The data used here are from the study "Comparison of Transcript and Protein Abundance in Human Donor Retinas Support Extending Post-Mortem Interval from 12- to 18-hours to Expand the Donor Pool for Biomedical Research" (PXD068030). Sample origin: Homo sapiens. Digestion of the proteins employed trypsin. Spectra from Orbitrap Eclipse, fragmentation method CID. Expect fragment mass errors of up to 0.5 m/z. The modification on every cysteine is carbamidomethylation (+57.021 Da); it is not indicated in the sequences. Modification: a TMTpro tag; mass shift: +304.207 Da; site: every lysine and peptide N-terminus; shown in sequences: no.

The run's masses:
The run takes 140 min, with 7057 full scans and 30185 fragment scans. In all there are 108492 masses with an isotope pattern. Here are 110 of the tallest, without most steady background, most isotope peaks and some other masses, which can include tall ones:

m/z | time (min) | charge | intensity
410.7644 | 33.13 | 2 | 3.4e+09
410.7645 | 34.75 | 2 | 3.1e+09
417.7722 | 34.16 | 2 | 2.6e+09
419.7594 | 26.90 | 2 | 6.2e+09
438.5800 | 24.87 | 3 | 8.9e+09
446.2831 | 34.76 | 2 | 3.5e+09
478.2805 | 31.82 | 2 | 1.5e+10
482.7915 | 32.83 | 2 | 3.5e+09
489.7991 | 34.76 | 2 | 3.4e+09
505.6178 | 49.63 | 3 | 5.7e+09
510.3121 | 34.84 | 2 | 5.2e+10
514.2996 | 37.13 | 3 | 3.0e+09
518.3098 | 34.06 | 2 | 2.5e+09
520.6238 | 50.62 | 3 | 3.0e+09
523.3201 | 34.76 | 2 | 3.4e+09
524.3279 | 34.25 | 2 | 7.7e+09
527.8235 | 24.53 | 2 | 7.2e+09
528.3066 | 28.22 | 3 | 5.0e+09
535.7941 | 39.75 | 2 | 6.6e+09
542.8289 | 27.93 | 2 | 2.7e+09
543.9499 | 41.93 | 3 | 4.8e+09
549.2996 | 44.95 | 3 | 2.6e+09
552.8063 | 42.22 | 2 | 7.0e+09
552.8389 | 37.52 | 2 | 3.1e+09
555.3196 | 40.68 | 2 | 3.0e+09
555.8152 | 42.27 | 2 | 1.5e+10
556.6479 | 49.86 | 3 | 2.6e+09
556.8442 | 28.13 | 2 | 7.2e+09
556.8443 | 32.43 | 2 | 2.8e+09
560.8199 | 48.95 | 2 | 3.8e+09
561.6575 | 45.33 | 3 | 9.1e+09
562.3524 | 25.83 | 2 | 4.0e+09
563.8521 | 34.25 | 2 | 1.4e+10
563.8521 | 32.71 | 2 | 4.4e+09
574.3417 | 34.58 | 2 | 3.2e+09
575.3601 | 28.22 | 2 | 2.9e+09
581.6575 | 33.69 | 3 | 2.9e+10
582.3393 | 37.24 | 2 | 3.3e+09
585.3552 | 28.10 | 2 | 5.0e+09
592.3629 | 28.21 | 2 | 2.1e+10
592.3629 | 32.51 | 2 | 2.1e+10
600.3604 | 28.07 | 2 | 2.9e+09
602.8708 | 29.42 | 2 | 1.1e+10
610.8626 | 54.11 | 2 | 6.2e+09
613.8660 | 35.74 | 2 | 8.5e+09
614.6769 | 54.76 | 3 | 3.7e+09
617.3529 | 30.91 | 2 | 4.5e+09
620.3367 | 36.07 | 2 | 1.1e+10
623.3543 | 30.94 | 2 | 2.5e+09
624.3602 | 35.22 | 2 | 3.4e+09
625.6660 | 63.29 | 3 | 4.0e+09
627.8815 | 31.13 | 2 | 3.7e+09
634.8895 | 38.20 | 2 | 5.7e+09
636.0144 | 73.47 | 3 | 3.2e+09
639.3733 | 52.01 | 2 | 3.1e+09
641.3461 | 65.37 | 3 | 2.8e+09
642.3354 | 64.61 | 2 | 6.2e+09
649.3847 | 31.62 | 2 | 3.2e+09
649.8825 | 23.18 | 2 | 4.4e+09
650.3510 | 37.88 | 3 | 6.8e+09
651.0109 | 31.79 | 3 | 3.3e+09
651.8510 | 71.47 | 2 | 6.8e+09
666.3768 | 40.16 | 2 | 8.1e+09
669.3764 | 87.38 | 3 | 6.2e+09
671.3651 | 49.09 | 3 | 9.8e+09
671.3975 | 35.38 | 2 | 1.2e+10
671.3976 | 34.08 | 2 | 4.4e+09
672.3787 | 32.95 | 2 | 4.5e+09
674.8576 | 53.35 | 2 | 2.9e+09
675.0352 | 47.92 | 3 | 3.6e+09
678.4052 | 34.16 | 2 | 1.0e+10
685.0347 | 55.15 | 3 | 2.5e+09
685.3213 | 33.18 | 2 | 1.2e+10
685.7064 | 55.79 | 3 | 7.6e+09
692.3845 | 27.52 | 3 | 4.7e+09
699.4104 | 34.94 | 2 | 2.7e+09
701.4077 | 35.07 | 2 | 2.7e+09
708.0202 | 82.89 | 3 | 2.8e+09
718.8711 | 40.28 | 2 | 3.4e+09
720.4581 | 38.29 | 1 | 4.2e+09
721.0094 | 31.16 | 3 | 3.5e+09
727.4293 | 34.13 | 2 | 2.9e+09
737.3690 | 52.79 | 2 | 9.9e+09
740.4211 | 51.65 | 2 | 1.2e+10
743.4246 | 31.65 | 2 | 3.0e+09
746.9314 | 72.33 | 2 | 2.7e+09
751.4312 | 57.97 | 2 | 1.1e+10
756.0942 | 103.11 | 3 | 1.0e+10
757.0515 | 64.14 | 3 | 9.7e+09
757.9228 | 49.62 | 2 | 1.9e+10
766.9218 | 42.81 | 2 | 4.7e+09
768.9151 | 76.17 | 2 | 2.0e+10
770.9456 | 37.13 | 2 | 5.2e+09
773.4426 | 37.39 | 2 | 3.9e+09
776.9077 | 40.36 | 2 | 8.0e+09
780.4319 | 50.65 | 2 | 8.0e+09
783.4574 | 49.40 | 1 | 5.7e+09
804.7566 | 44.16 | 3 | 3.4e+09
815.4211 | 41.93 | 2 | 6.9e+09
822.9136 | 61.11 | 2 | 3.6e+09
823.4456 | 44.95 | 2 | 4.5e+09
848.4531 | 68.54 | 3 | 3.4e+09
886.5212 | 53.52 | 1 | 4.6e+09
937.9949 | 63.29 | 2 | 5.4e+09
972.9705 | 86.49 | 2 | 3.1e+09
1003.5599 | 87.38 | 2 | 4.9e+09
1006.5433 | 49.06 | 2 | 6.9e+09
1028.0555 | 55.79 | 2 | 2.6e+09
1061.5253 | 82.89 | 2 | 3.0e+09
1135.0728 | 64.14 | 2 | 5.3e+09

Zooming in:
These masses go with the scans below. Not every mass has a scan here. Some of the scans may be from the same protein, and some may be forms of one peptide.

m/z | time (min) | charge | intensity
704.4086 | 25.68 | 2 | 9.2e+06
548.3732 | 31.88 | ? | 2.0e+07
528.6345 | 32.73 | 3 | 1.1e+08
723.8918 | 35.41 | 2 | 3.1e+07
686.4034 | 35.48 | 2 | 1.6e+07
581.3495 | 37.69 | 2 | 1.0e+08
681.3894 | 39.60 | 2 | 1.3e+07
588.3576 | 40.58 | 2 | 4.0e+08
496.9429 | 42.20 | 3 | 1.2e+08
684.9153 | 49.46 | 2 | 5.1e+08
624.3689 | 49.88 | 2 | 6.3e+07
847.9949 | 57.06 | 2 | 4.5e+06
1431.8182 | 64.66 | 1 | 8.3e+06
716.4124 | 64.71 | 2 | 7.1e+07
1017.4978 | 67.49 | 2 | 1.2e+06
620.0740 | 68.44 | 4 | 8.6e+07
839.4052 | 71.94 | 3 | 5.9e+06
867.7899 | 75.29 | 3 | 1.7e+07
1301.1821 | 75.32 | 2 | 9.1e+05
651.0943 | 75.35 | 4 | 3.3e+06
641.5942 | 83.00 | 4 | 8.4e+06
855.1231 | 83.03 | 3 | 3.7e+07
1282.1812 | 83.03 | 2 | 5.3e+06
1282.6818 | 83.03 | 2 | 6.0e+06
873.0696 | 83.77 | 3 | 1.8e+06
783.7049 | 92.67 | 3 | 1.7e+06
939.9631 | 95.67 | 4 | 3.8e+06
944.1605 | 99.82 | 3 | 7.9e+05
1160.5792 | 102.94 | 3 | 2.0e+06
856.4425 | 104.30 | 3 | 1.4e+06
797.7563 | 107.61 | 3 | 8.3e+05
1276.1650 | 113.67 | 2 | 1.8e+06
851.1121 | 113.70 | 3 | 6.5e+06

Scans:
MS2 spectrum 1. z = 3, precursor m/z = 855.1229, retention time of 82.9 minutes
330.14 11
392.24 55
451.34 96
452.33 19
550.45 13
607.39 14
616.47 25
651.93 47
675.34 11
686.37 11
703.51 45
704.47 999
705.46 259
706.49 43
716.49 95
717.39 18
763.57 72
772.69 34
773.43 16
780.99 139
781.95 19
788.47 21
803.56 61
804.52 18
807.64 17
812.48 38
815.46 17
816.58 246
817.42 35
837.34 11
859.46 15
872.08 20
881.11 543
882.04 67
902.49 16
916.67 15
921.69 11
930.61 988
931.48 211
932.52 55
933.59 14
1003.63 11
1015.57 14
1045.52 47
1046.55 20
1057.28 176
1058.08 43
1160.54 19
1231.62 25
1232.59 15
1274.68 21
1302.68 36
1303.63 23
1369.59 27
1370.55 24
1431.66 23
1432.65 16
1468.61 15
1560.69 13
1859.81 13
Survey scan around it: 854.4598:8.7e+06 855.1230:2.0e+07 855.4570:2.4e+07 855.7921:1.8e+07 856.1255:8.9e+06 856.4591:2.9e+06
Call: SPGELAWDAAEEAEVPGVK
Assignment confidence: 0.99
Source protein: Chloride intracellular channel protein 6 (CLIC6, Q96NY7)
Interpreted peaks:
392.24: b1
451.34: y1
452.33: y1 isotope
607.39: y3
616.47: b9++
651.93: b10++
675.34: b4
704.47: y4
705.46: y4 isotope
716.49: b11++
780.99: b12++
788.47: b5
803.56: y5
804.52: y5 isotope
816.58: b13++
859.46: b6
881.11: b14++
930.61: b15++
1003.63: y7
1045.52: b7
1046.55: b7 isotope
1057.28: b18++
1231.62: b9
1232.59: b9 isotope
1274.68: a10
1302.68: b10
1303.63: b10 isotope
1431.66: b11
1432.65: b11 isotope

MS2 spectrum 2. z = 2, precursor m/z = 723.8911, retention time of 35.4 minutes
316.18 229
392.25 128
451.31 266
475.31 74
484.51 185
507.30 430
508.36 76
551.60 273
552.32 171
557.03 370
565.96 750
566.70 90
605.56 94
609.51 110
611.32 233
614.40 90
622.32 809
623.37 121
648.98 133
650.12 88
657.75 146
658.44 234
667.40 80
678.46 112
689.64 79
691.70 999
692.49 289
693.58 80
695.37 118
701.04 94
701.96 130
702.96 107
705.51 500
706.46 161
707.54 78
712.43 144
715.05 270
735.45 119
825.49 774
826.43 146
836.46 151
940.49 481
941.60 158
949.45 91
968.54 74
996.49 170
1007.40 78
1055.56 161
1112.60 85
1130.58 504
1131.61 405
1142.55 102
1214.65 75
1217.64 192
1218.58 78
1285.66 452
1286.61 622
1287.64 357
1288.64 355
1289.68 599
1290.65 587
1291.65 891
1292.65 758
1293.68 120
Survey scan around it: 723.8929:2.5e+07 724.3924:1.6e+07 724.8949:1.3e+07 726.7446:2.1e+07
Call: SDDLTCK
Assignment confidence: 0.99
Source protein: Probable proline--tRNA ligase, mitochondrial (PARS2, Q7L3T8)
Interpreted peaks:
392.25: b1
451.31: y1
507.30: b2
508.36: b2 isotope
611.32: y2
622.32: b3
623.37: b3 isotope
695.37: y3-NH3
712.43: y3
715.05: p-H2O++
735.45: b4
825.49: y4
826.43: y4 isotope
836.46: b5
940.49: y5
941.60: y5 isotope
968.54: a6
996.49: b6
1055.56: y6

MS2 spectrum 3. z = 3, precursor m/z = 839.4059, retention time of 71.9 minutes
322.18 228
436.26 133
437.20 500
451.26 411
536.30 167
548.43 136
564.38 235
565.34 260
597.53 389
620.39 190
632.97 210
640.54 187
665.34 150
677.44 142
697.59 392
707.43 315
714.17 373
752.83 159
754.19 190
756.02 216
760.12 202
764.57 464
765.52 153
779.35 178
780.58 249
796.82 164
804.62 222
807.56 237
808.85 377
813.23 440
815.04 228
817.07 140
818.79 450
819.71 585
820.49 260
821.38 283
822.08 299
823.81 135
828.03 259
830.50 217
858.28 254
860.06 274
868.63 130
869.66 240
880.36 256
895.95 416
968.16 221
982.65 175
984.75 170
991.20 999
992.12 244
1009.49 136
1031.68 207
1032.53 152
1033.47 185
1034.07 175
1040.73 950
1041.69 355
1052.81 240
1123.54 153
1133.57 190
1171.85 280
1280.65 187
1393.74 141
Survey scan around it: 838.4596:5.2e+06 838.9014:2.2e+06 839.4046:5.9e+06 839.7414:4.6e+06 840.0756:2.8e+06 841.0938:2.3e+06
Call: AMLSGPGQFAENETNEVN[Deamidated]FR
Assignment confidence: 0.90
Source protein: Elongin-C (ELOC, Q15369)
Interpreted peaks:
322.18: y2
437.20: y3
536.30: y4
597.53: b9++
620.39: b3
632.97: b10++
665.34: y5
697.59: b11++
707.43: b4
764.57: b5
765.52: b5 isotope
779.35: y6
818.79: b13++
869.66: b14++
880.36: y7
991.20: b16++
1009.49: y8
1031.68: b17-H2O++
1040.73: b17++
1123.54: y9
1171.85: b19++
1393.74: b11

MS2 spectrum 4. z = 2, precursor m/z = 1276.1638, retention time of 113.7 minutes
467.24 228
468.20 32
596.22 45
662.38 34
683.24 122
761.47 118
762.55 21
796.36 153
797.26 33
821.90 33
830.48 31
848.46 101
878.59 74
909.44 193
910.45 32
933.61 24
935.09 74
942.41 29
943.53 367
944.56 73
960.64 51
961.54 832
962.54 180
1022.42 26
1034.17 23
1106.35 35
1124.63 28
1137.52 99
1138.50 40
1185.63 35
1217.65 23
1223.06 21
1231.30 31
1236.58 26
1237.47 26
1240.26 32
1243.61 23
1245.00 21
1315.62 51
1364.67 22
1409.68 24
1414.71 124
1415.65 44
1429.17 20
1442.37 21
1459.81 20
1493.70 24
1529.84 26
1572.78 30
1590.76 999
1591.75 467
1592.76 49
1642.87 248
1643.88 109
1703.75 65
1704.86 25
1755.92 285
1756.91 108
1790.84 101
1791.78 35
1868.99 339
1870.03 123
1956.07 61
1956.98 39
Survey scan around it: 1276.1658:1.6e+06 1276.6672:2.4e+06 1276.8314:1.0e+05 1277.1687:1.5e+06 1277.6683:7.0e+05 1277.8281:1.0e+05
Call: VEEVSLPEQVDIIISEPMGY
Assignment confidence: 0.99
Source protein: Histone-arginine methyltransferase CARM1 (CARM1, Q86X55)
Interpreted peaks:
467.24: y4
468.20: y4 isotope
596.22: y5
662.38: b3
683.24: y6
761.47: b4
762.55: b4 isotope
796.36: y7
797.26: y7 isotope
830.48: b5-H2O
848.46: b5
909.44: y8
910.45: y8 isotope
933.61: a6
943.53: b6-H2O
944.56: b6-H2O isotope
961.54: b6
962.54: b6 isotope
1022.42: y9
1137.52: y10
1138.50: y10 isotope
1236.58: y11
1315.62: b9
1364.67: y12
1414.71: b10
1415.65: b10 isotope
1493.70: y13
1529.84: b11
1572.78: y14-H2O
1590.76: y14
1591.75: y14 isotope
1642.87: b12
1643.88: b12 isotope
1703.75: y15
1704.86: y15 isotope
1755.92: b13
1756.91: b13 isotope
1790.84: y16
1791.78: y16 isotope
1868.99: b14
1870.03: b14 isotope
1956.07: b15
1956.98: b15 isotope

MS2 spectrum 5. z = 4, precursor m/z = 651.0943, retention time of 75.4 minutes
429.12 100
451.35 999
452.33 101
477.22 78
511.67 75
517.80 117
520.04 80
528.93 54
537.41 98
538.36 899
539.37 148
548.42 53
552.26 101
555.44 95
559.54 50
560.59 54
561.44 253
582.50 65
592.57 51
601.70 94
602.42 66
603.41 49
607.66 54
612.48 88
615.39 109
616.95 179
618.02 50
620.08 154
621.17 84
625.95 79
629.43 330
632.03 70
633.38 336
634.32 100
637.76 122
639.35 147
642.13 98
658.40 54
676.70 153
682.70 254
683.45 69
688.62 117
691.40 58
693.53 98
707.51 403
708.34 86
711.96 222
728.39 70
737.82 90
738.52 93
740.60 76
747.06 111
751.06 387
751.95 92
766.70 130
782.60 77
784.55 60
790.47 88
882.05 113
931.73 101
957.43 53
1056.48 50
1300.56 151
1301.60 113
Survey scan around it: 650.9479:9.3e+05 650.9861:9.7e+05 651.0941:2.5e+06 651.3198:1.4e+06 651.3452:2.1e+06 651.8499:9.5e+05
Call: WEAVDESELEAQAVTTSK
Assignment confidence: 0.99
Source protein: U2 snRNP-associated SURP motif-containing protein (U2SURP, O15042)
Interpreted peaks:
451.35: y1
452.33: y1 isotope
520.04: y7++
538.36: y2
539.37: y2 isotope
555.44: y8++
561.44: b7++
602.42: b2-H2O
620.08: y9++
639.35: y3
676.70: y10++
682.70: b9++
691.40: b3
737.82: b10-H2O++
740.60: y4
747.06: b10++
782.60: b11++
784.55: y12++
790.47: b4
882.05: b13++
931.73: b14++

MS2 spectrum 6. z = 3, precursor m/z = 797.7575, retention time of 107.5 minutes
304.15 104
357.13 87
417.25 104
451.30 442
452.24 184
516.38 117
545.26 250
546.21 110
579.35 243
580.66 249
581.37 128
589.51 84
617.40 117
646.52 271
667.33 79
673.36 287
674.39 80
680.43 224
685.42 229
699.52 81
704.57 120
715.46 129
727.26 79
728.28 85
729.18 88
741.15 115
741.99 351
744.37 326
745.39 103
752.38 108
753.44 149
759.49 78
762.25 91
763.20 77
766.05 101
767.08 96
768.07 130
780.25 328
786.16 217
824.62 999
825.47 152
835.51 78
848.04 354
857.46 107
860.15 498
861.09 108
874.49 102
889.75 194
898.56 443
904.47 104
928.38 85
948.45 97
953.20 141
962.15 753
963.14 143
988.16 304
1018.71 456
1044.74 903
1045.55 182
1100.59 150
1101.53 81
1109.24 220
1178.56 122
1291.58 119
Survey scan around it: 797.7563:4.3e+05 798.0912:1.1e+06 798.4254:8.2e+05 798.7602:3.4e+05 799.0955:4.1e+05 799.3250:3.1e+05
Call: LCQELTEIDQLAQQLER
Assignment confidence: 0.90
Source protein: Centrosomal protein of 135 kDa (CEP135, Q66GS9)
Interpreted peaks:
304.15: y2
417.25: y3
545.26: y4
546.21: y4 isotope
646.52: b8++
673.36: y5
674.39: y5 isotope
727.26: y6-NH3
744.37: y6
745.39: y6 isotope
768.07: b10++
824.62: b11++
835.51: b4
857.46: y7
860.15: b12++
898.56: y15-H2O++
948.45: b5
988.16: b14++
1044.74: b15++
1100.59: y9
1101.53: y9 isotope
1109.24: b16++
1178.56: b7
1291.58: b8

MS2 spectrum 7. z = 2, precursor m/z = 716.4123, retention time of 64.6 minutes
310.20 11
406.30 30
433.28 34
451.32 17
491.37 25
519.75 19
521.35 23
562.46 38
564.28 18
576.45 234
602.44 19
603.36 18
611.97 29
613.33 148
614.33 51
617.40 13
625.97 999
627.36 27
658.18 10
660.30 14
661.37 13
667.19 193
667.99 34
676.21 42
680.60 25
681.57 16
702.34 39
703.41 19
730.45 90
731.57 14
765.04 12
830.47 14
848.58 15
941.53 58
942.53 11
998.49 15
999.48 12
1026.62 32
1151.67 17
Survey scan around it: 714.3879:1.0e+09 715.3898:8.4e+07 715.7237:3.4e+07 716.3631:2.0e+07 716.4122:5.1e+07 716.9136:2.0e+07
Call: TPVQPNPIVY
Assignment confidence: 0.90
Source protein: NADH dehydrogenase [ubiquinone] 1 beta subcomplex subunit 10 (NDUFB10, O96000)
Interpreted peaks:
406.30: b1
491.37: y4
730.45: b4
731.57: b4 isotope
941.53: b6
942.53: b6 isotope
1026.62: y9
1151.67: b8

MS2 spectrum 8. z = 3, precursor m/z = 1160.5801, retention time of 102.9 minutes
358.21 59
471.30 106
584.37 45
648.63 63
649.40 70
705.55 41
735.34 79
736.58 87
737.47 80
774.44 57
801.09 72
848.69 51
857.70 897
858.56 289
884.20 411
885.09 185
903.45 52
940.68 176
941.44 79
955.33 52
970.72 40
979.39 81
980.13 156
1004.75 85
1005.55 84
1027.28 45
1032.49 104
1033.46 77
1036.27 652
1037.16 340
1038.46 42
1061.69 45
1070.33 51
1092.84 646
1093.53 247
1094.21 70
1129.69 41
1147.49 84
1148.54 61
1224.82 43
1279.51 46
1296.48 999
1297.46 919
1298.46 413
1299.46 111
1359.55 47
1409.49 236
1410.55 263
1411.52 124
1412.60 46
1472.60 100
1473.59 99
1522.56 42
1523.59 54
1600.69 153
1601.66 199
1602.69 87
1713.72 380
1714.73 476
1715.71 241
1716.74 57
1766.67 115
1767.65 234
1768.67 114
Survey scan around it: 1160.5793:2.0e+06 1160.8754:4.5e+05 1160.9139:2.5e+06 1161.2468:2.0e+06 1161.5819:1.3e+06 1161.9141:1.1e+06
Call: EVQLEEDPDLQLPFLLPEDGYSCDVVR
Assignment confidence: 0.99
Source protein: Afadin (AFDN, P55196)
Interpreted peaks:
648.63: y11++
735.34: y6
774.44: b4
884.20: y15++
903.45: b5
940.68: y16++
955.33: y8
979.39: b14++
1004.75: y17++
1032.49: b6
1033.46: b6 isotope
1036.27: b15++
1070.33: y9
1092.84: b16++
1147.49: b7
1148.54: b7 isotope
1224.82: y21++
1296.48: y11
1297.46: y11 isotope
1359.55: b9
1409.49: y12
1410.55: y24++
1472.60: b10
1473.59: b10 isotope
1522.56: y13
1523.59: y26++
1600.69: b11
1713.72: b12
1714.73: b12 isotope
1766.67: y15

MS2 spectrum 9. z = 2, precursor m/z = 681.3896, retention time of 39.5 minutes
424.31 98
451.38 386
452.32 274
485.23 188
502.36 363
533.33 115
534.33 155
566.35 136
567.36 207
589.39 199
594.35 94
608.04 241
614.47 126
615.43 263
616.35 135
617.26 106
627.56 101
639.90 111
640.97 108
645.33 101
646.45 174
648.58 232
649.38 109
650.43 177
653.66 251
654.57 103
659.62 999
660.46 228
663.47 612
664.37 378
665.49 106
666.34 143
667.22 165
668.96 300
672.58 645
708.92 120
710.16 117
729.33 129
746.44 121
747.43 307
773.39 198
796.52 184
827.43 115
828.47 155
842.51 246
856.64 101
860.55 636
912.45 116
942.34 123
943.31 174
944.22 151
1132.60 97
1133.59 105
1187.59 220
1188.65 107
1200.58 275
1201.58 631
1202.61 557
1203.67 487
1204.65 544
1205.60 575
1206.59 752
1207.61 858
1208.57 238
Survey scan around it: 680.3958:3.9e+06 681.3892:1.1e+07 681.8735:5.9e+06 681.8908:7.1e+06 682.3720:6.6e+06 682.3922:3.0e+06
Call: GNLGTIPTER
Assignment confidence: 0.99
Source protein: Protein prenyltransferase alpha subunit repeat-containing protein 1 (PTAR1, Q7Z6K3)
Interpreted peaks:
485.23: y4-NH3
502.36: y4
589.39: b3
615.43: y5
616.35: y5 isotope
646.45: b4
672.58: p-H2O++
747.43: b5
773.39: y7
842.51: b6-H2O
860.55: b6
1187.59: b9
1188.65: b9 isotope

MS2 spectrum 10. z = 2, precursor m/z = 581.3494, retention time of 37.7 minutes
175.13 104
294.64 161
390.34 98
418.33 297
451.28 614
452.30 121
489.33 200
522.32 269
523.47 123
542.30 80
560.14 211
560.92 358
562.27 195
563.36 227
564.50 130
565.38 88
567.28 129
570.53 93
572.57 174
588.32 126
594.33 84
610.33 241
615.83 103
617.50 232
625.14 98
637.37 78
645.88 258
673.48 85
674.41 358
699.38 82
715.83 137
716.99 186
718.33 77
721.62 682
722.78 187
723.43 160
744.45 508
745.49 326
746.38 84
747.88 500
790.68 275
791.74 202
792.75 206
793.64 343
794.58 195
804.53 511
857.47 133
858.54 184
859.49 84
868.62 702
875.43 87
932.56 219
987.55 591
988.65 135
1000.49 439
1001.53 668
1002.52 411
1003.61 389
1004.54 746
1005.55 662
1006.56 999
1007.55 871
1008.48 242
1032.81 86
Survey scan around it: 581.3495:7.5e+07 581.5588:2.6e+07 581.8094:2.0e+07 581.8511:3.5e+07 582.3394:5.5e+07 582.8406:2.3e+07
Call: IAQQLER
Assignment confidence: 0.45
Close rivals: LAQQLER (0.45)
These differ only by I and L, which have the same mass.
Source protein: Centrosomal protein of 135 kDa (CEP135, Q66GS9) (or a close relative)
Interpreted peaks (top candidate):
175.13: y1
390.34: a1
418.33: b1
489.33: b2
572.57: p-H2O++
617.50: b3
673.48: y5
744.45: y6
858.54: b5
859.49: b5 isotope
987.55: b6
988.65: b6 isotope

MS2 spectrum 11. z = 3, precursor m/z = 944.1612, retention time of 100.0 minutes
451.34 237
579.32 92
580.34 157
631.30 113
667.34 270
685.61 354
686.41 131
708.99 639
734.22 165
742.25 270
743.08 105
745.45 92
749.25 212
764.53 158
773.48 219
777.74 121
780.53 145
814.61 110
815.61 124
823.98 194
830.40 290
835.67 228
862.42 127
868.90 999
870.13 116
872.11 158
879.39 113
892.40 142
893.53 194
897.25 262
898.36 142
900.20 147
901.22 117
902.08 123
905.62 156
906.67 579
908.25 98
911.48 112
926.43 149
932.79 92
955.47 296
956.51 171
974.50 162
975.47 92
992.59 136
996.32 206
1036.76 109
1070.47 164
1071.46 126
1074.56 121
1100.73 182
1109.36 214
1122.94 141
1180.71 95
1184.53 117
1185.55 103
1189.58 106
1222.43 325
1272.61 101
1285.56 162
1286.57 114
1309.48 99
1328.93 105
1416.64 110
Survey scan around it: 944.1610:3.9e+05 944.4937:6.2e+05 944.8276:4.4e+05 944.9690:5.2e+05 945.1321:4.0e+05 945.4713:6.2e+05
Call: VVELDTLDNLETNDPNLDDLLR
Assignment confidence: 0.90
Source protein: Histone-lysine N-methyltransferase 2C (KMT2C, Q8NEZ4)
Interpreted peaks:
631.30: y5
708.99: b10++
745.45: b4
764.53: y13++ or b11-H2O++
773.48: b11++
823.98: b12++
872.11: b13-H2O++
955.47: y8
956.51: y8 isotope
1070.47: y9
1071.46: y9 isotope
1074.56: b7
1100.73: b17++
1184.53: y10
1185.55: y10 isotope
1189.58: b8
1285.56: y11
1286.57: y11 isotope
1328.93: b21++
1416.64: b10

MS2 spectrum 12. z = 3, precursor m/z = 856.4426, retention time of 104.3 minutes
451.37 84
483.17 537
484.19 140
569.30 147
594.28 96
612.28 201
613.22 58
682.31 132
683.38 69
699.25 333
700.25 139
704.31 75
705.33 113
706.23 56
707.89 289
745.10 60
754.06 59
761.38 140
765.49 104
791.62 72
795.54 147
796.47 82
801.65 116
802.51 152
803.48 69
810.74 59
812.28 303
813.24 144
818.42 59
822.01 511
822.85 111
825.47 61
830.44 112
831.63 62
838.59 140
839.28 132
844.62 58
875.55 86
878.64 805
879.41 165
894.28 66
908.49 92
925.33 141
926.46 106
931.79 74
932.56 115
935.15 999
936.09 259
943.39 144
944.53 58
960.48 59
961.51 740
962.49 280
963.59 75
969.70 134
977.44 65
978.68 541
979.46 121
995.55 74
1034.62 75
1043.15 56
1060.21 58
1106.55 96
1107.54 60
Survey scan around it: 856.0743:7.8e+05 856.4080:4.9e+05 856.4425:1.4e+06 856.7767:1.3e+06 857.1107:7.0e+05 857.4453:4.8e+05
Against scan 4, the neutral mass is about 15.99 Da heavier. Shared peaks include that scan's b4 and b6. Moved by the same mass: scan 4's y4 to 483.17, y5 to 612.28, y6 to 699.25, y7 to 812.28, y8 to 925.33.
Call: VEEVSLPEQVDIIISEPM[Oxidation]GY
Assignment confidence: 0.75
Close rivals: VEEVSLPEQVDIIISEP[Oxidation]MGY (0.15)
Same sequence; the site is what is uncertain.
Source protein: Histone-arginine methyltransferase CARM1 (CARM1, Q86X55)
Interpreted peaks (top candidate):
483.17: y4
484.19: y4 isotope
594.28: y5-H2O or b8++
612.28: y5
613.22: y5 isotope
699.25: y6
700.25: y6 isotope
707.89: b10++
761.38: b4
765.49: b11++
812.28: y7
813.24: y7 isotope
822.01: b12++
830.44: b5-H2O
831.63: b5-H2O isotope
878.64: b13++
925.33: y8
926.46: y8 isotope
935.15: b14++
961.51: b6
962.49: b6 isotope
969.70: b15-H2O++
978.68: b15++
1043.15: b16++

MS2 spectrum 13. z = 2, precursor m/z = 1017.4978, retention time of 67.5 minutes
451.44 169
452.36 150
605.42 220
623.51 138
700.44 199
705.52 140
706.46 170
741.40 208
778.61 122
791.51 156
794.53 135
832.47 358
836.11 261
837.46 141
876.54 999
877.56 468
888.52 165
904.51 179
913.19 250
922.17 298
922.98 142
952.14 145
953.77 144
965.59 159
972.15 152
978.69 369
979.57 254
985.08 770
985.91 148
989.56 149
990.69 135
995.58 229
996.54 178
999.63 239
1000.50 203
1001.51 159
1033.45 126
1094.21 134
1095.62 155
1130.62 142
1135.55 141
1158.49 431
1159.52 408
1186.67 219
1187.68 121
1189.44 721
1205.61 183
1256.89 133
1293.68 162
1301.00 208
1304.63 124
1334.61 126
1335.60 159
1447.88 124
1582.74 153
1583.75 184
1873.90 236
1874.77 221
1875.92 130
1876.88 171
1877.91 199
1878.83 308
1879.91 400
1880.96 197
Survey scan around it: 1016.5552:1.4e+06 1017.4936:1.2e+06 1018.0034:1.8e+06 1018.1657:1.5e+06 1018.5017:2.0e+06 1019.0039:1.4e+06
Call: FCEYETAEQGLLNR
Assignment confidence: 0.90
Source protein: Zinc finger Y-chromosomal protein (ZFY, P08048) (or a close relative)
Interpreted peaks:
700.44: y6
741.40: b3
876.54: a4
904.51: b4
1033.45: b5
1130.62: y10
1205.61: b7
1293.68: y11
1334.61: b8
1582.74: y13
1583.75: y13 isotope

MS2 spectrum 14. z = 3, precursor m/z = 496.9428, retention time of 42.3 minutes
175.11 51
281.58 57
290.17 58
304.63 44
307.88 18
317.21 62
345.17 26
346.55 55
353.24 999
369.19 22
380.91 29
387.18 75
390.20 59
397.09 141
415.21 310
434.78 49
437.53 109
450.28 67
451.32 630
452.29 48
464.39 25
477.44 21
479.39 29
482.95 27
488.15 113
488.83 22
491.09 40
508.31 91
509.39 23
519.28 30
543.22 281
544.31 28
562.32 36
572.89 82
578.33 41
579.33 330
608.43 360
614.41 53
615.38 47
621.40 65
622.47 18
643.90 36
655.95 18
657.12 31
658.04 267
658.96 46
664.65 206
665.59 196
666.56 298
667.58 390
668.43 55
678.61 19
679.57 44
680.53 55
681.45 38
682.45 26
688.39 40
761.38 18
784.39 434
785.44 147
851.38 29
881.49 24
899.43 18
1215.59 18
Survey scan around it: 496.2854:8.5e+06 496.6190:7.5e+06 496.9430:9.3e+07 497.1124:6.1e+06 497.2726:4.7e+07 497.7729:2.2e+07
Call: REDYLYAVR
Assignment confidence: 0.99
Source protein: NADH dehydrogenase [ubiquinone] 1 subunit C2 (NDUFC2, O95298) (or a close relative)
Interpreted peaks:
175.11: y1
345.17: y3
353.24: b3++
434.78: b4++
450.28: y7++
508.31: y4
509.39: y4 isotope
562.32: a2
572.89: b6++
608.43: b7++
621.40: y5
622.47: y5 isotope
658.04: b8++
688.39: b3-NH3
784.39: y6
785.44: y6 isotope
881.49: y7-H2O
899.43: y7
1215.59: b7

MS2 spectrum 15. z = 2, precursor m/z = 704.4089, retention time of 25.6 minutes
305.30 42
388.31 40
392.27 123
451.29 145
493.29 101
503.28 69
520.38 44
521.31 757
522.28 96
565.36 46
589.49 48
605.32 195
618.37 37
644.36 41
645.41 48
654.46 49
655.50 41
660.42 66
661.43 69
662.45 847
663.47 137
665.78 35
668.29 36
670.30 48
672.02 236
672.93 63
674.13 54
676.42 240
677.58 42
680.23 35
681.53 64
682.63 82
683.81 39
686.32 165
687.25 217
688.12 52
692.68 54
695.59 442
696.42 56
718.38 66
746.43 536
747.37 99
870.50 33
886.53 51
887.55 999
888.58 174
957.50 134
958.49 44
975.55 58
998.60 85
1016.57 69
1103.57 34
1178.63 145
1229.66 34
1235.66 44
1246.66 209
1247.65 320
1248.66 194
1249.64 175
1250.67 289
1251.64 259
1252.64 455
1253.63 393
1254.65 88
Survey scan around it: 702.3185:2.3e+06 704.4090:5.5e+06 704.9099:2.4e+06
Call: SEPQPNK
Assignment confidence: 0.99
Source protein: E3 ubiquitin-protein ligase MYCBP2 (MYCBP2, O75592)
Interpreted peaks:
392.27: b1
451.29: y1
493.29: a2
503.28: b2-H2O
521.31: b2
522.28: b2 isotope
565.36: y2
618.37: b3
644.36: y3-H2O
645.41: y3-NH3
662.45: y3
663.47: y3 isotope
695.59: p-H2O++
718.38: a4
746.43: b4
747.37: b4 isotope
870.50: y5-NH3
887.55: y5
888.58: y5 isotope
957.50: b6
958.49: b6 isotope
998.60: y6-H2O
1016.57: y6

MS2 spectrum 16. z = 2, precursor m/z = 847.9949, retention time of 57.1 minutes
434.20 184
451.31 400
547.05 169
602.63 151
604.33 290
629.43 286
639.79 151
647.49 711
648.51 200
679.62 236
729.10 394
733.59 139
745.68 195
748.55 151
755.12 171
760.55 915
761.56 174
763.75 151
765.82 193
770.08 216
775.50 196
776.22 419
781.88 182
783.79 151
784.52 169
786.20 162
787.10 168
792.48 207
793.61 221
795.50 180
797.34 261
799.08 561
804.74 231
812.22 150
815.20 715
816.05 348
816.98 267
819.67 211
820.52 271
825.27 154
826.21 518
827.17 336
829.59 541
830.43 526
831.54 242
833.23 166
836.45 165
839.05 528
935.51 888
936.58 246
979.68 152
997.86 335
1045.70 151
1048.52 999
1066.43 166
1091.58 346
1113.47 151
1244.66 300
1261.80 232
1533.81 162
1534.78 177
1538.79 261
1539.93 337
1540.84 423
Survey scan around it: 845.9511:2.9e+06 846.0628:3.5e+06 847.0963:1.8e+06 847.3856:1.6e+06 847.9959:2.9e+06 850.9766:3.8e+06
Call: EGISEDLPVK
Assignment confidence: 0.99
Source protein: E3 ubiquitin-protein ligase MYCBP2 (MYCBP2, O75592)
Interpreted peaks:
434.20: b1
451.31: y1
604.33: b3
629.43: y3-H2O
647.49: y3
648.51: y3 isotope
760.55: y4
761.56: y4 isotope
792.48: a5
820.52: b5
839.05: p-H2O++
935.51: b6
936.58: b6 isotope
1048.52: b7
1091.58: y7
1244.66: b9
1261.80: y9

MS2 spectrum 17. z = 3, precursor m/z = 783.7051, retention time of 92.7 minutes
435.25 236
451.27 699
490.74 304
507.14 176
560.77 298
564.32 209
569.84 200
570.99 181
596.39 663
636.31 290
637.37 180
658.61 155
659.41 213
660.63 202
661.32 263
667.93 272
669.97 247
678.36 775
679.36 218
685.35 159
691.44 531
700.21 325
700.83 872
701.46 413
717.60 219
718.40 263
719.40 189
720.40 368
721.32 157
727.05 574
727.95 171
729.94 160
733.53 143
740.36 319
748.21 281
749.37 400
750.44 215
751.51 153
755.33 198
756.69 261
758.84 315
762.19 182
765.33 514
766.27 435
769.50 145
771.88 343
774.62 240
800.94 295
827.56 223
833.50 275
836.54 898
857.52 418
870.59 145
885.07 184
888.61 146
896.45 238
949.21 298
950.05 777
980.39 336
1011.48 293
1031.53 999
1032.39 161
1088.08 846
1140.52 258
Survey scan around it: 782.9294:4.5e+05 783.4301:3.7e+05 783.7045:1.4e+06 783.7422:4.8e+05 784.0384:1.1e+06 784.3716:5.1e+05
Call: GQN[Deamidated]DLM[Oxidation]GTAEDFADQFLR
Assignment confidence: 0.55
Close rivals: GQ[Deamidated]NDLM[Oxidation]GTAEDFADQFLR (0.35)
Same sequence; the site is what is uncertain.
Source protein: Surfeit locus protein 4 (SURF4, O15260)
Interpreted peaks (top candidate):
435.25: y3
596.39: b9-H2O++
669.97: b10++
678.36: y5
679.36: y5 isotope
685.35: y12++
718.40: b11-H2O++
720.40: b4
721.32: b4 isotope
749.37: y6
750.44: y6 isotope
758.84: y13++
800.94: b12++
827.56: b13-H2O++
833.50: b5
836.54: b13++
885.07: b14-H2O++
896.45: y7
980.39: b6
1011.48: y8
1031.53: b16++
1088.08: b17++
1140.52: y9

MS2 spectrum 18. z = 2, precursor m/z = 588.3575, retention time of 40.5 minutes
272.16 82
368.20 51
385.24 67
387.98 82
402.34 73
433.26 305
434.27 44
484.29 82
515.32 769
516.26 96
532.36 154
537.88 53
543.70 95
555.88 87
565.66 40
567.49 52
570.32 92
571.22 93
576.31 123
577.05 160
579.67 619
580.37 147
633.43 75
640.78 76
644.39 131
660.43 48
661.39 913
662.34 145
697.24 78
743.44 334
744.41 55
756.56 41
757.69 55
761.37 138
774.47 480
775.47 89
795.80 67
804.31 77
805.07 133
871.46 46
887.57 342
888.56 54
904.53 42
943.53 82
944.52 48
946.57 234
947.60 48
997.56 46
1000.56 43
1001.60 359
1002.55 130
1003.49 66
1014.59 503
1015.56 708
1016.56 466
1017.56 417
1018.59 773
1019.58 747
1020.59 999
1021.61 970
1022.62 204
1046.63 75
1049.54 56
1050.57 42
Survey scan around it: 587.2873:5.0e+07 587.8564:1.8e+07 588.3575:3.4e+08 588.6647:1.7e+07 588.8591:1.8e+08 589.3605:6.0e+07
Call: no peptide assigned

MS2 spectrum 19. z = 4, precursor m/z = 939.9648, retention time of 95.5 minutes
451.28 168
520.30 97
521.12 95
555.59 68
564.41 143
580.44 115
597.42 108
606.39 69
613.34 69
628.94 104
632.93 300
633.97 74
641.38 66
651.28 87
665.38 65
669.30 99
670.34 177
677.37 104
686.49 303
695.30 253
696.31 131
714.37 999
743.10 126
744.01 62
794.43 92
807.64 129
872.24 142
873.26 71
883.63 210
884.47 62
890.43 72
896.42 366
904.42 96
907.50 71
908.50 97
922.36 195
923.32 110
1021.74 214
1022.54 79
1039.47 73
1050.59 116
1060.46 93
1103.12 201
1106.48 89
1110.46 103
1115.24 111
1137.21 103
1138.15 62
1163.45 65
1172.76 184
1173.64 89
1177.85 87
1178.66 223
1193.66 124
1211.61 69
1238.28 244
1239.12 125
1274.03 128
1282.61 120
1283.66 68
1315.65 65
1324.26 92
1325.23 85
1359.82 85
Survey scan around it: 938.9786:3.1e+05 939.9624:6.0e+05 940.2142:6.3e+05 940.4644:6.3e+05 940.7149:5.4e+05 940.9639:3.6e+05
Call: GFGVENMATAMDEDLEEELDEKDEK
Assignment confidence: 0.99
Source protein: E3 ubiquitin-protein ligase MYCBP2 (MYCBP2, O75592)
Interpreted peaks:
451.28: y1
564.41: y4++
580.44: y2
628.94: y5++
665.38: b4
677.37: y3-H2O
686.49: y6++
695.30: y3
696.31: y3 isotope
743.10: y7++
794.43: b5
807.64: y8++
890.43: b6-H2O
908.50: b6
1039.47: b7
1050.59: y12++
1110.46: b8
1115.24: y13++
1137.21: b18++
1163.45: y14-H2O++
1172.76: y14++
1193.66: b19++ or b9-H2O
1211.61: b9
1238.28: y15++
1274.03: y16++
1282.61: b10
1283.66: b10 isotope
1324.26: y17++
1359.82: y18++

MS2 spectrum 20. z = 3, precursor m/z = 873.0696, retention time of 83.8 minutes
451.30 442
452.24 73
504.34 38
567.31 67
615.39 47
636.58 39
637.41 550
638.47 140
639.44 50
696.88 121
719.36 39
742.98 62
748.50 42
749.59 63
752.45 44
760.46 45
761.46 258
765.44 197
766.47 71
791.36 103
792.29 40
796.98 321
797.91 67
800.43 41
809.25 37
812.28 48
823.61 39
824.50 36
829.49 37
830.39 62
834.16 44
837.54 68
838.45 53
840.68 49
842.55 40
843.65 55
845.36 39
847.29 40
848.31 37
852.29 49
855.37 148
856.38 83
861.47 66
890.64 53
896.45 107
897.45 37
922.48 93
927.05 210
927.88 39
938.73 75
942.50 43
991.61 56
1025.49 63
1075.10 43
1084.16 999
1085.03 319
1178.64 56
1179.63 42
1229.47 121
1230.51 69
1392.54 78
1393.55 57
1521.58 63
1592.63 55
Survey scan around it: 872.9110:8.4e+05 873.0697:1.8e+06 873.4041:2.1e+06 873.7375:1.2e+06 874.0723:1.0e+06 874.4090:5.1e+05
Call: EEDIMCM[Oxidation]YEAEMQWK
Assignment confidence: 0.50
Close rivals: EEDIM[Oxidation]CMYEAEMQWK (0.45)
Same sequence; the site is what is uncertain.
Source protein: NADH dehydrogenase [ubiquinone] 1 beta subcomplex subunit 10 (NDUFB10, O96000)
Interpreted peaks (top candidate):
451.30: y1
452.24: y1 isotope
615.39: b7++
637.41: y2
638.47: y2 isotope
696.88: b8++
748.50: y3-NH3
761.46: b9++
765.44: y3
766.47: y3 isotope
791.36: b4
792.29: b4 isotope
796.98: b10++
852.29: b11-H2O++
861.47: b11++
896.45: y4
897.45: y4 isotope
922.48: b5
927.05: b12++
1025.49: y5
1084.16: b14++
1229.47: b7
1230.51: b7 isotope
1392.54: b8
1393.55: b8 isotope
1521.58: b9
1592.63: b10

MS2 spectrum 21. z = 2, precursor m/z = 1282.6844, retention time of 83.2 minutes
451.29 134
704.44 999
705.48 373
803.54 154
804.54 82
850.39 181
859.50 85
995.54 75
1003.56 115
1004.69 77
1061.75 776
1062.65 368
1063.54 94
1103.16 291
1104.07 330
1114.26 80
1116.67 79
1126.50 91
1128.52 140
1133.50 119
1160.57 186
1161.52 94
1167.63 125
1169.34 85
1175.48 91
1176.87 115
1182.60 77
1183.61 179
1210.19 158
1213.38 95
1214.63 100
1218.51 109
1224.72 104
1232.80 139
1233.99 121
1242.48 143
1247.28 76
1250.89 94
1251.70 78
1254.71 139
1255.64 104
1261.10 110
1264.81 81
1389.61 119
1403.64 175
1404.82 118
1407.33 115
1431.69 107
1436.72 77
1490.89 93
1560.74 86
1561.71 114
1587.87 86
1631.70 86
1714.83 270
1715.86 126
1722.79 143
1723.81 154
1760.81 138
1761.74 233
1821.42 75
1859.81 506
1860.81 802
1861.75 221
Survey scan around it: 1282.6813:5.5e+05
Call: SPGELAWDAAEEAEVPGVK isolated at M+1
Assignment confidence: 0.90
Source protein: Chloride intracellular channel protein 6 (CLIC6, Q96NY7)
Interpreted peaks:
451.29: y1
704.44: y4
705.48: y4 isotope
803.54: y5
804.54: y5 isotope
859.50: b6
1003.56: y7
1004.69: y7 isotope
1160.57: b8
1161.52: b8 isotope
1403.64: y11 or a11
1431.69: b11
1560.74: b12
1631.70: b13
1760.81: b14
1859.81: b15

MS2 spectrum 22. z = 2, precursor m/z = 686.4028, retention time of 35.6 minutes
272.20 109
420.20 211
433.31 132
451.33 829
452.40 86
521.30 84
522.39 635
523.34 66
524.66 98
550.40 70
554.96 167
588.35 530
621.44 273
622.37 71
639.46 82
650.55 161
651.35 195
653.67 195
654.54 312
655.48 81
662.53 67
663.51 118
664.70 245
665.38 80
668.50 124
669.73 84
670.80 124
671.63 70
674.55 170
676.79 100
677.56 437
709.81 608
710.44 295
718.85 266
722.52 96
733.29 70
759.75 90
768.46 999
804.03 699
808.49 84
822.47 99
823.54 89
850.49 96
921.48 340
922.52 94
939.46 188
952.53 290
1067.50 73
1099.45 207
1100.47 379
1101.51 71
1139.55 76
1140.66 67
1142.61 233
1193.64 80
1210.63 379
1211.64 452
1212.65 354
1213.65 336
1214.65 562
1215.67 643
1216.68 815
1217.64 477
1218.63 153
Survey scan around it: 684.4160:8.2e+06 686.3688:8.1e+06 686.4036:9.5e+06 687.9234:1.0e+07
Call: DTESIAK
Assignment confidence: 0.30
Close rivals: DTESLAK (0.30); DELASTK (0.05); another sequence or form (0.35)
Source protein: SKI family transcriptional corepressor 1 (SKOR1, P84550) (or a close relative), if the peptide is right
Interpreted peaks (top candidate):
420.20: b1
433.31: y1-H2O
451.33: y1
452.40: y1 isotope
521.30: b2
522.39: y2
523.34: y2 isotope
677.56: p-H2O++
722.52: y4
822.47: a5
850.49: b5
921.48: b6
922.52: b6 isotope
952.53: y6

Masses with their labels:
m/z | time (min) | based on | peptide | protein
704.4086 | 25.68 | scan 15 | SEPQPNK | MYCBP2
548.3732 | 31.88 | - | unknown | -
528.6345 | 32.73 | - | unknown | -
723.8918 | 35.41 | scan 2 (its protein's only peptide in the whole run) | SDDLTCK | PARS2 (rests on one peptide)
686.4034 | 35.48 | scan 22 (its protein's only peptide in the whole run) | DTESIAK (only a guess) | SKOR1 (or a close relative), if the peptide is right (rests on one peptide)
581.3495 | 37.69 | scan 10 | IAQQLER (I or L uncertain) | CEP135 (or a close relative)
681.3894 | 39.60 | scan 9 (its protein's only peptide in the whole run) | GNLGTIPTER | PTAR1 (rests on one peptide)
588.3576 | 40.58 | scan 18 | unknown | -
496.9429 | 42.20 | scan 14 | REDYLYAVR | NDUFC2 (or a close relative)
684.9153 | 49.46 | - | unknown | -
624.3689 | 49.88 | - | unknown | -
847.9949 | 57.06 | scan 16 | EGISEDLPVK | MYCBP2
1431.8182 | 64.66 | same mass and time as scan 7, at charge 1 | TPVQPNPIVY | NDUFB10
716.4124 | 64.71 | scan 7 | TPVQPNPIVY | NDUFB10
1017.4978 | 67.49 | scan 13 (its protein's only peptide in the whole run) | FCEYETAEQGLLNR | ZFY (or a close relative) (rests on one peptide)
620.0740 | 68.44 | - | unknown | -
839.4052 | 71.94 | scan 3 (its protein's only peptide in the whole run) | AMLSGPGQFAENETNEVN[Deamidated]FR | ELOC (rests on one peptide)
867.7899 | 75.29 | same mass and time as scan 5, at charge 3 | WEAVDESELEAQAVTTSK | U2SURP
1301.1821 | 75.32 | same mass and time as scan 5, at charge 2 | WEAVDESELEAQAVTTSK | U2SURP
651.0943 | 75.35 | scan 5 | WEAVDESELEAQAVTTSK | U2SURP
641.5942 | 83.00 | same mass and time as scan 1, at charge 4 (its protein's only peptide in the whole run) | SPGELAWDAAEEAEVPGVK | CLIC6 (rests on one peptide)
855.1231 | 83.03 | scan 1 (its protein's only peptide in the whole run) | SPGELAWDAAEEAEVPGVK | CLIC6 (rests on one peptide)
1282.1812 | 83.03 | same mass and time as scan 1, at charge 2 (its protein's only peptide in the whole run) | SPGELAWDAAEEAEVPGVK | CLIC6 (rests on one peptide)
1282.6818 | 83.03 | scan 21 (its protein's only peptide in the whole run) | SPGELAWDAAEEAEVPGVK isolated at M+1 | CLIC6 (rests on one peptide)
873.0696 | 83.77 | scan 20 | EEDIMCM[Oxidation]YEAEMQWK (site uncertain) | NDUFB10
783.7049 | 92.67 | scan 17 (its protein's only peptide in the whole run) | GQN[Deamidated]DLM[Oxidation]GTAEDFADQFLR (site uncertain) | SURF4 (rests on one peptide)
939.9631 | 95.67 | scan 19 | GFGVENMATAMDEDLEEELDEKDEK | MYCBP2
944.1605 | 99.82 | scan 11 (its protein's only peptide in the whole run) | VVELDTLDNLETNDPNLDDLLR | KMT2C (rests on one peptide)
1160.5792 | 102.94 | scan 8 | EVQLEEDPDLQLPFLLPEDGYSCDVVR | AFDN
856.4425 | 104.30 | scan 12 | VEEVSLPEQVDIIISEPM[Oxidation]GY (site uncertain) | CARM1
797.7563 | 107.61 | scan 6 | LCQELTEIDQLAQQLER | CEP135
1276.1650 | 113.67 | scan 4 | VEEVSLPEQVDIIISEPMGY | CARM1
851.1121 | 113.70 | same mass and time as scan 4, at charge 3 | VEEVSLPEQVDIIISEPMGY | CARM1

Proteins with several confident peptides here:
- Scans 6 and 10: 2 peptides of Centrosomal protein of 135 kDa (CEP135, Q66GS9). These scans cover residues 315-331 of its 1140 residues. 1 of the peptides could also come from a close relative.
- Scans 7 and 20: 2 peptides of NADH dehydrogenase [ubiquinone] 1 beta subcomplex subunit 10 (NDUFB10, O96000). These scans cover residues 17-26 and 73-87 of its 172 residues.
- Scans 15, 16 and 19: 3 peptides of E3 ubiquitin-protein ligase MYCBP2 (MYCBP2, O75592). These scans cover residues 726-750, 2461-2467 and 3380-3389 of its 4678 residues.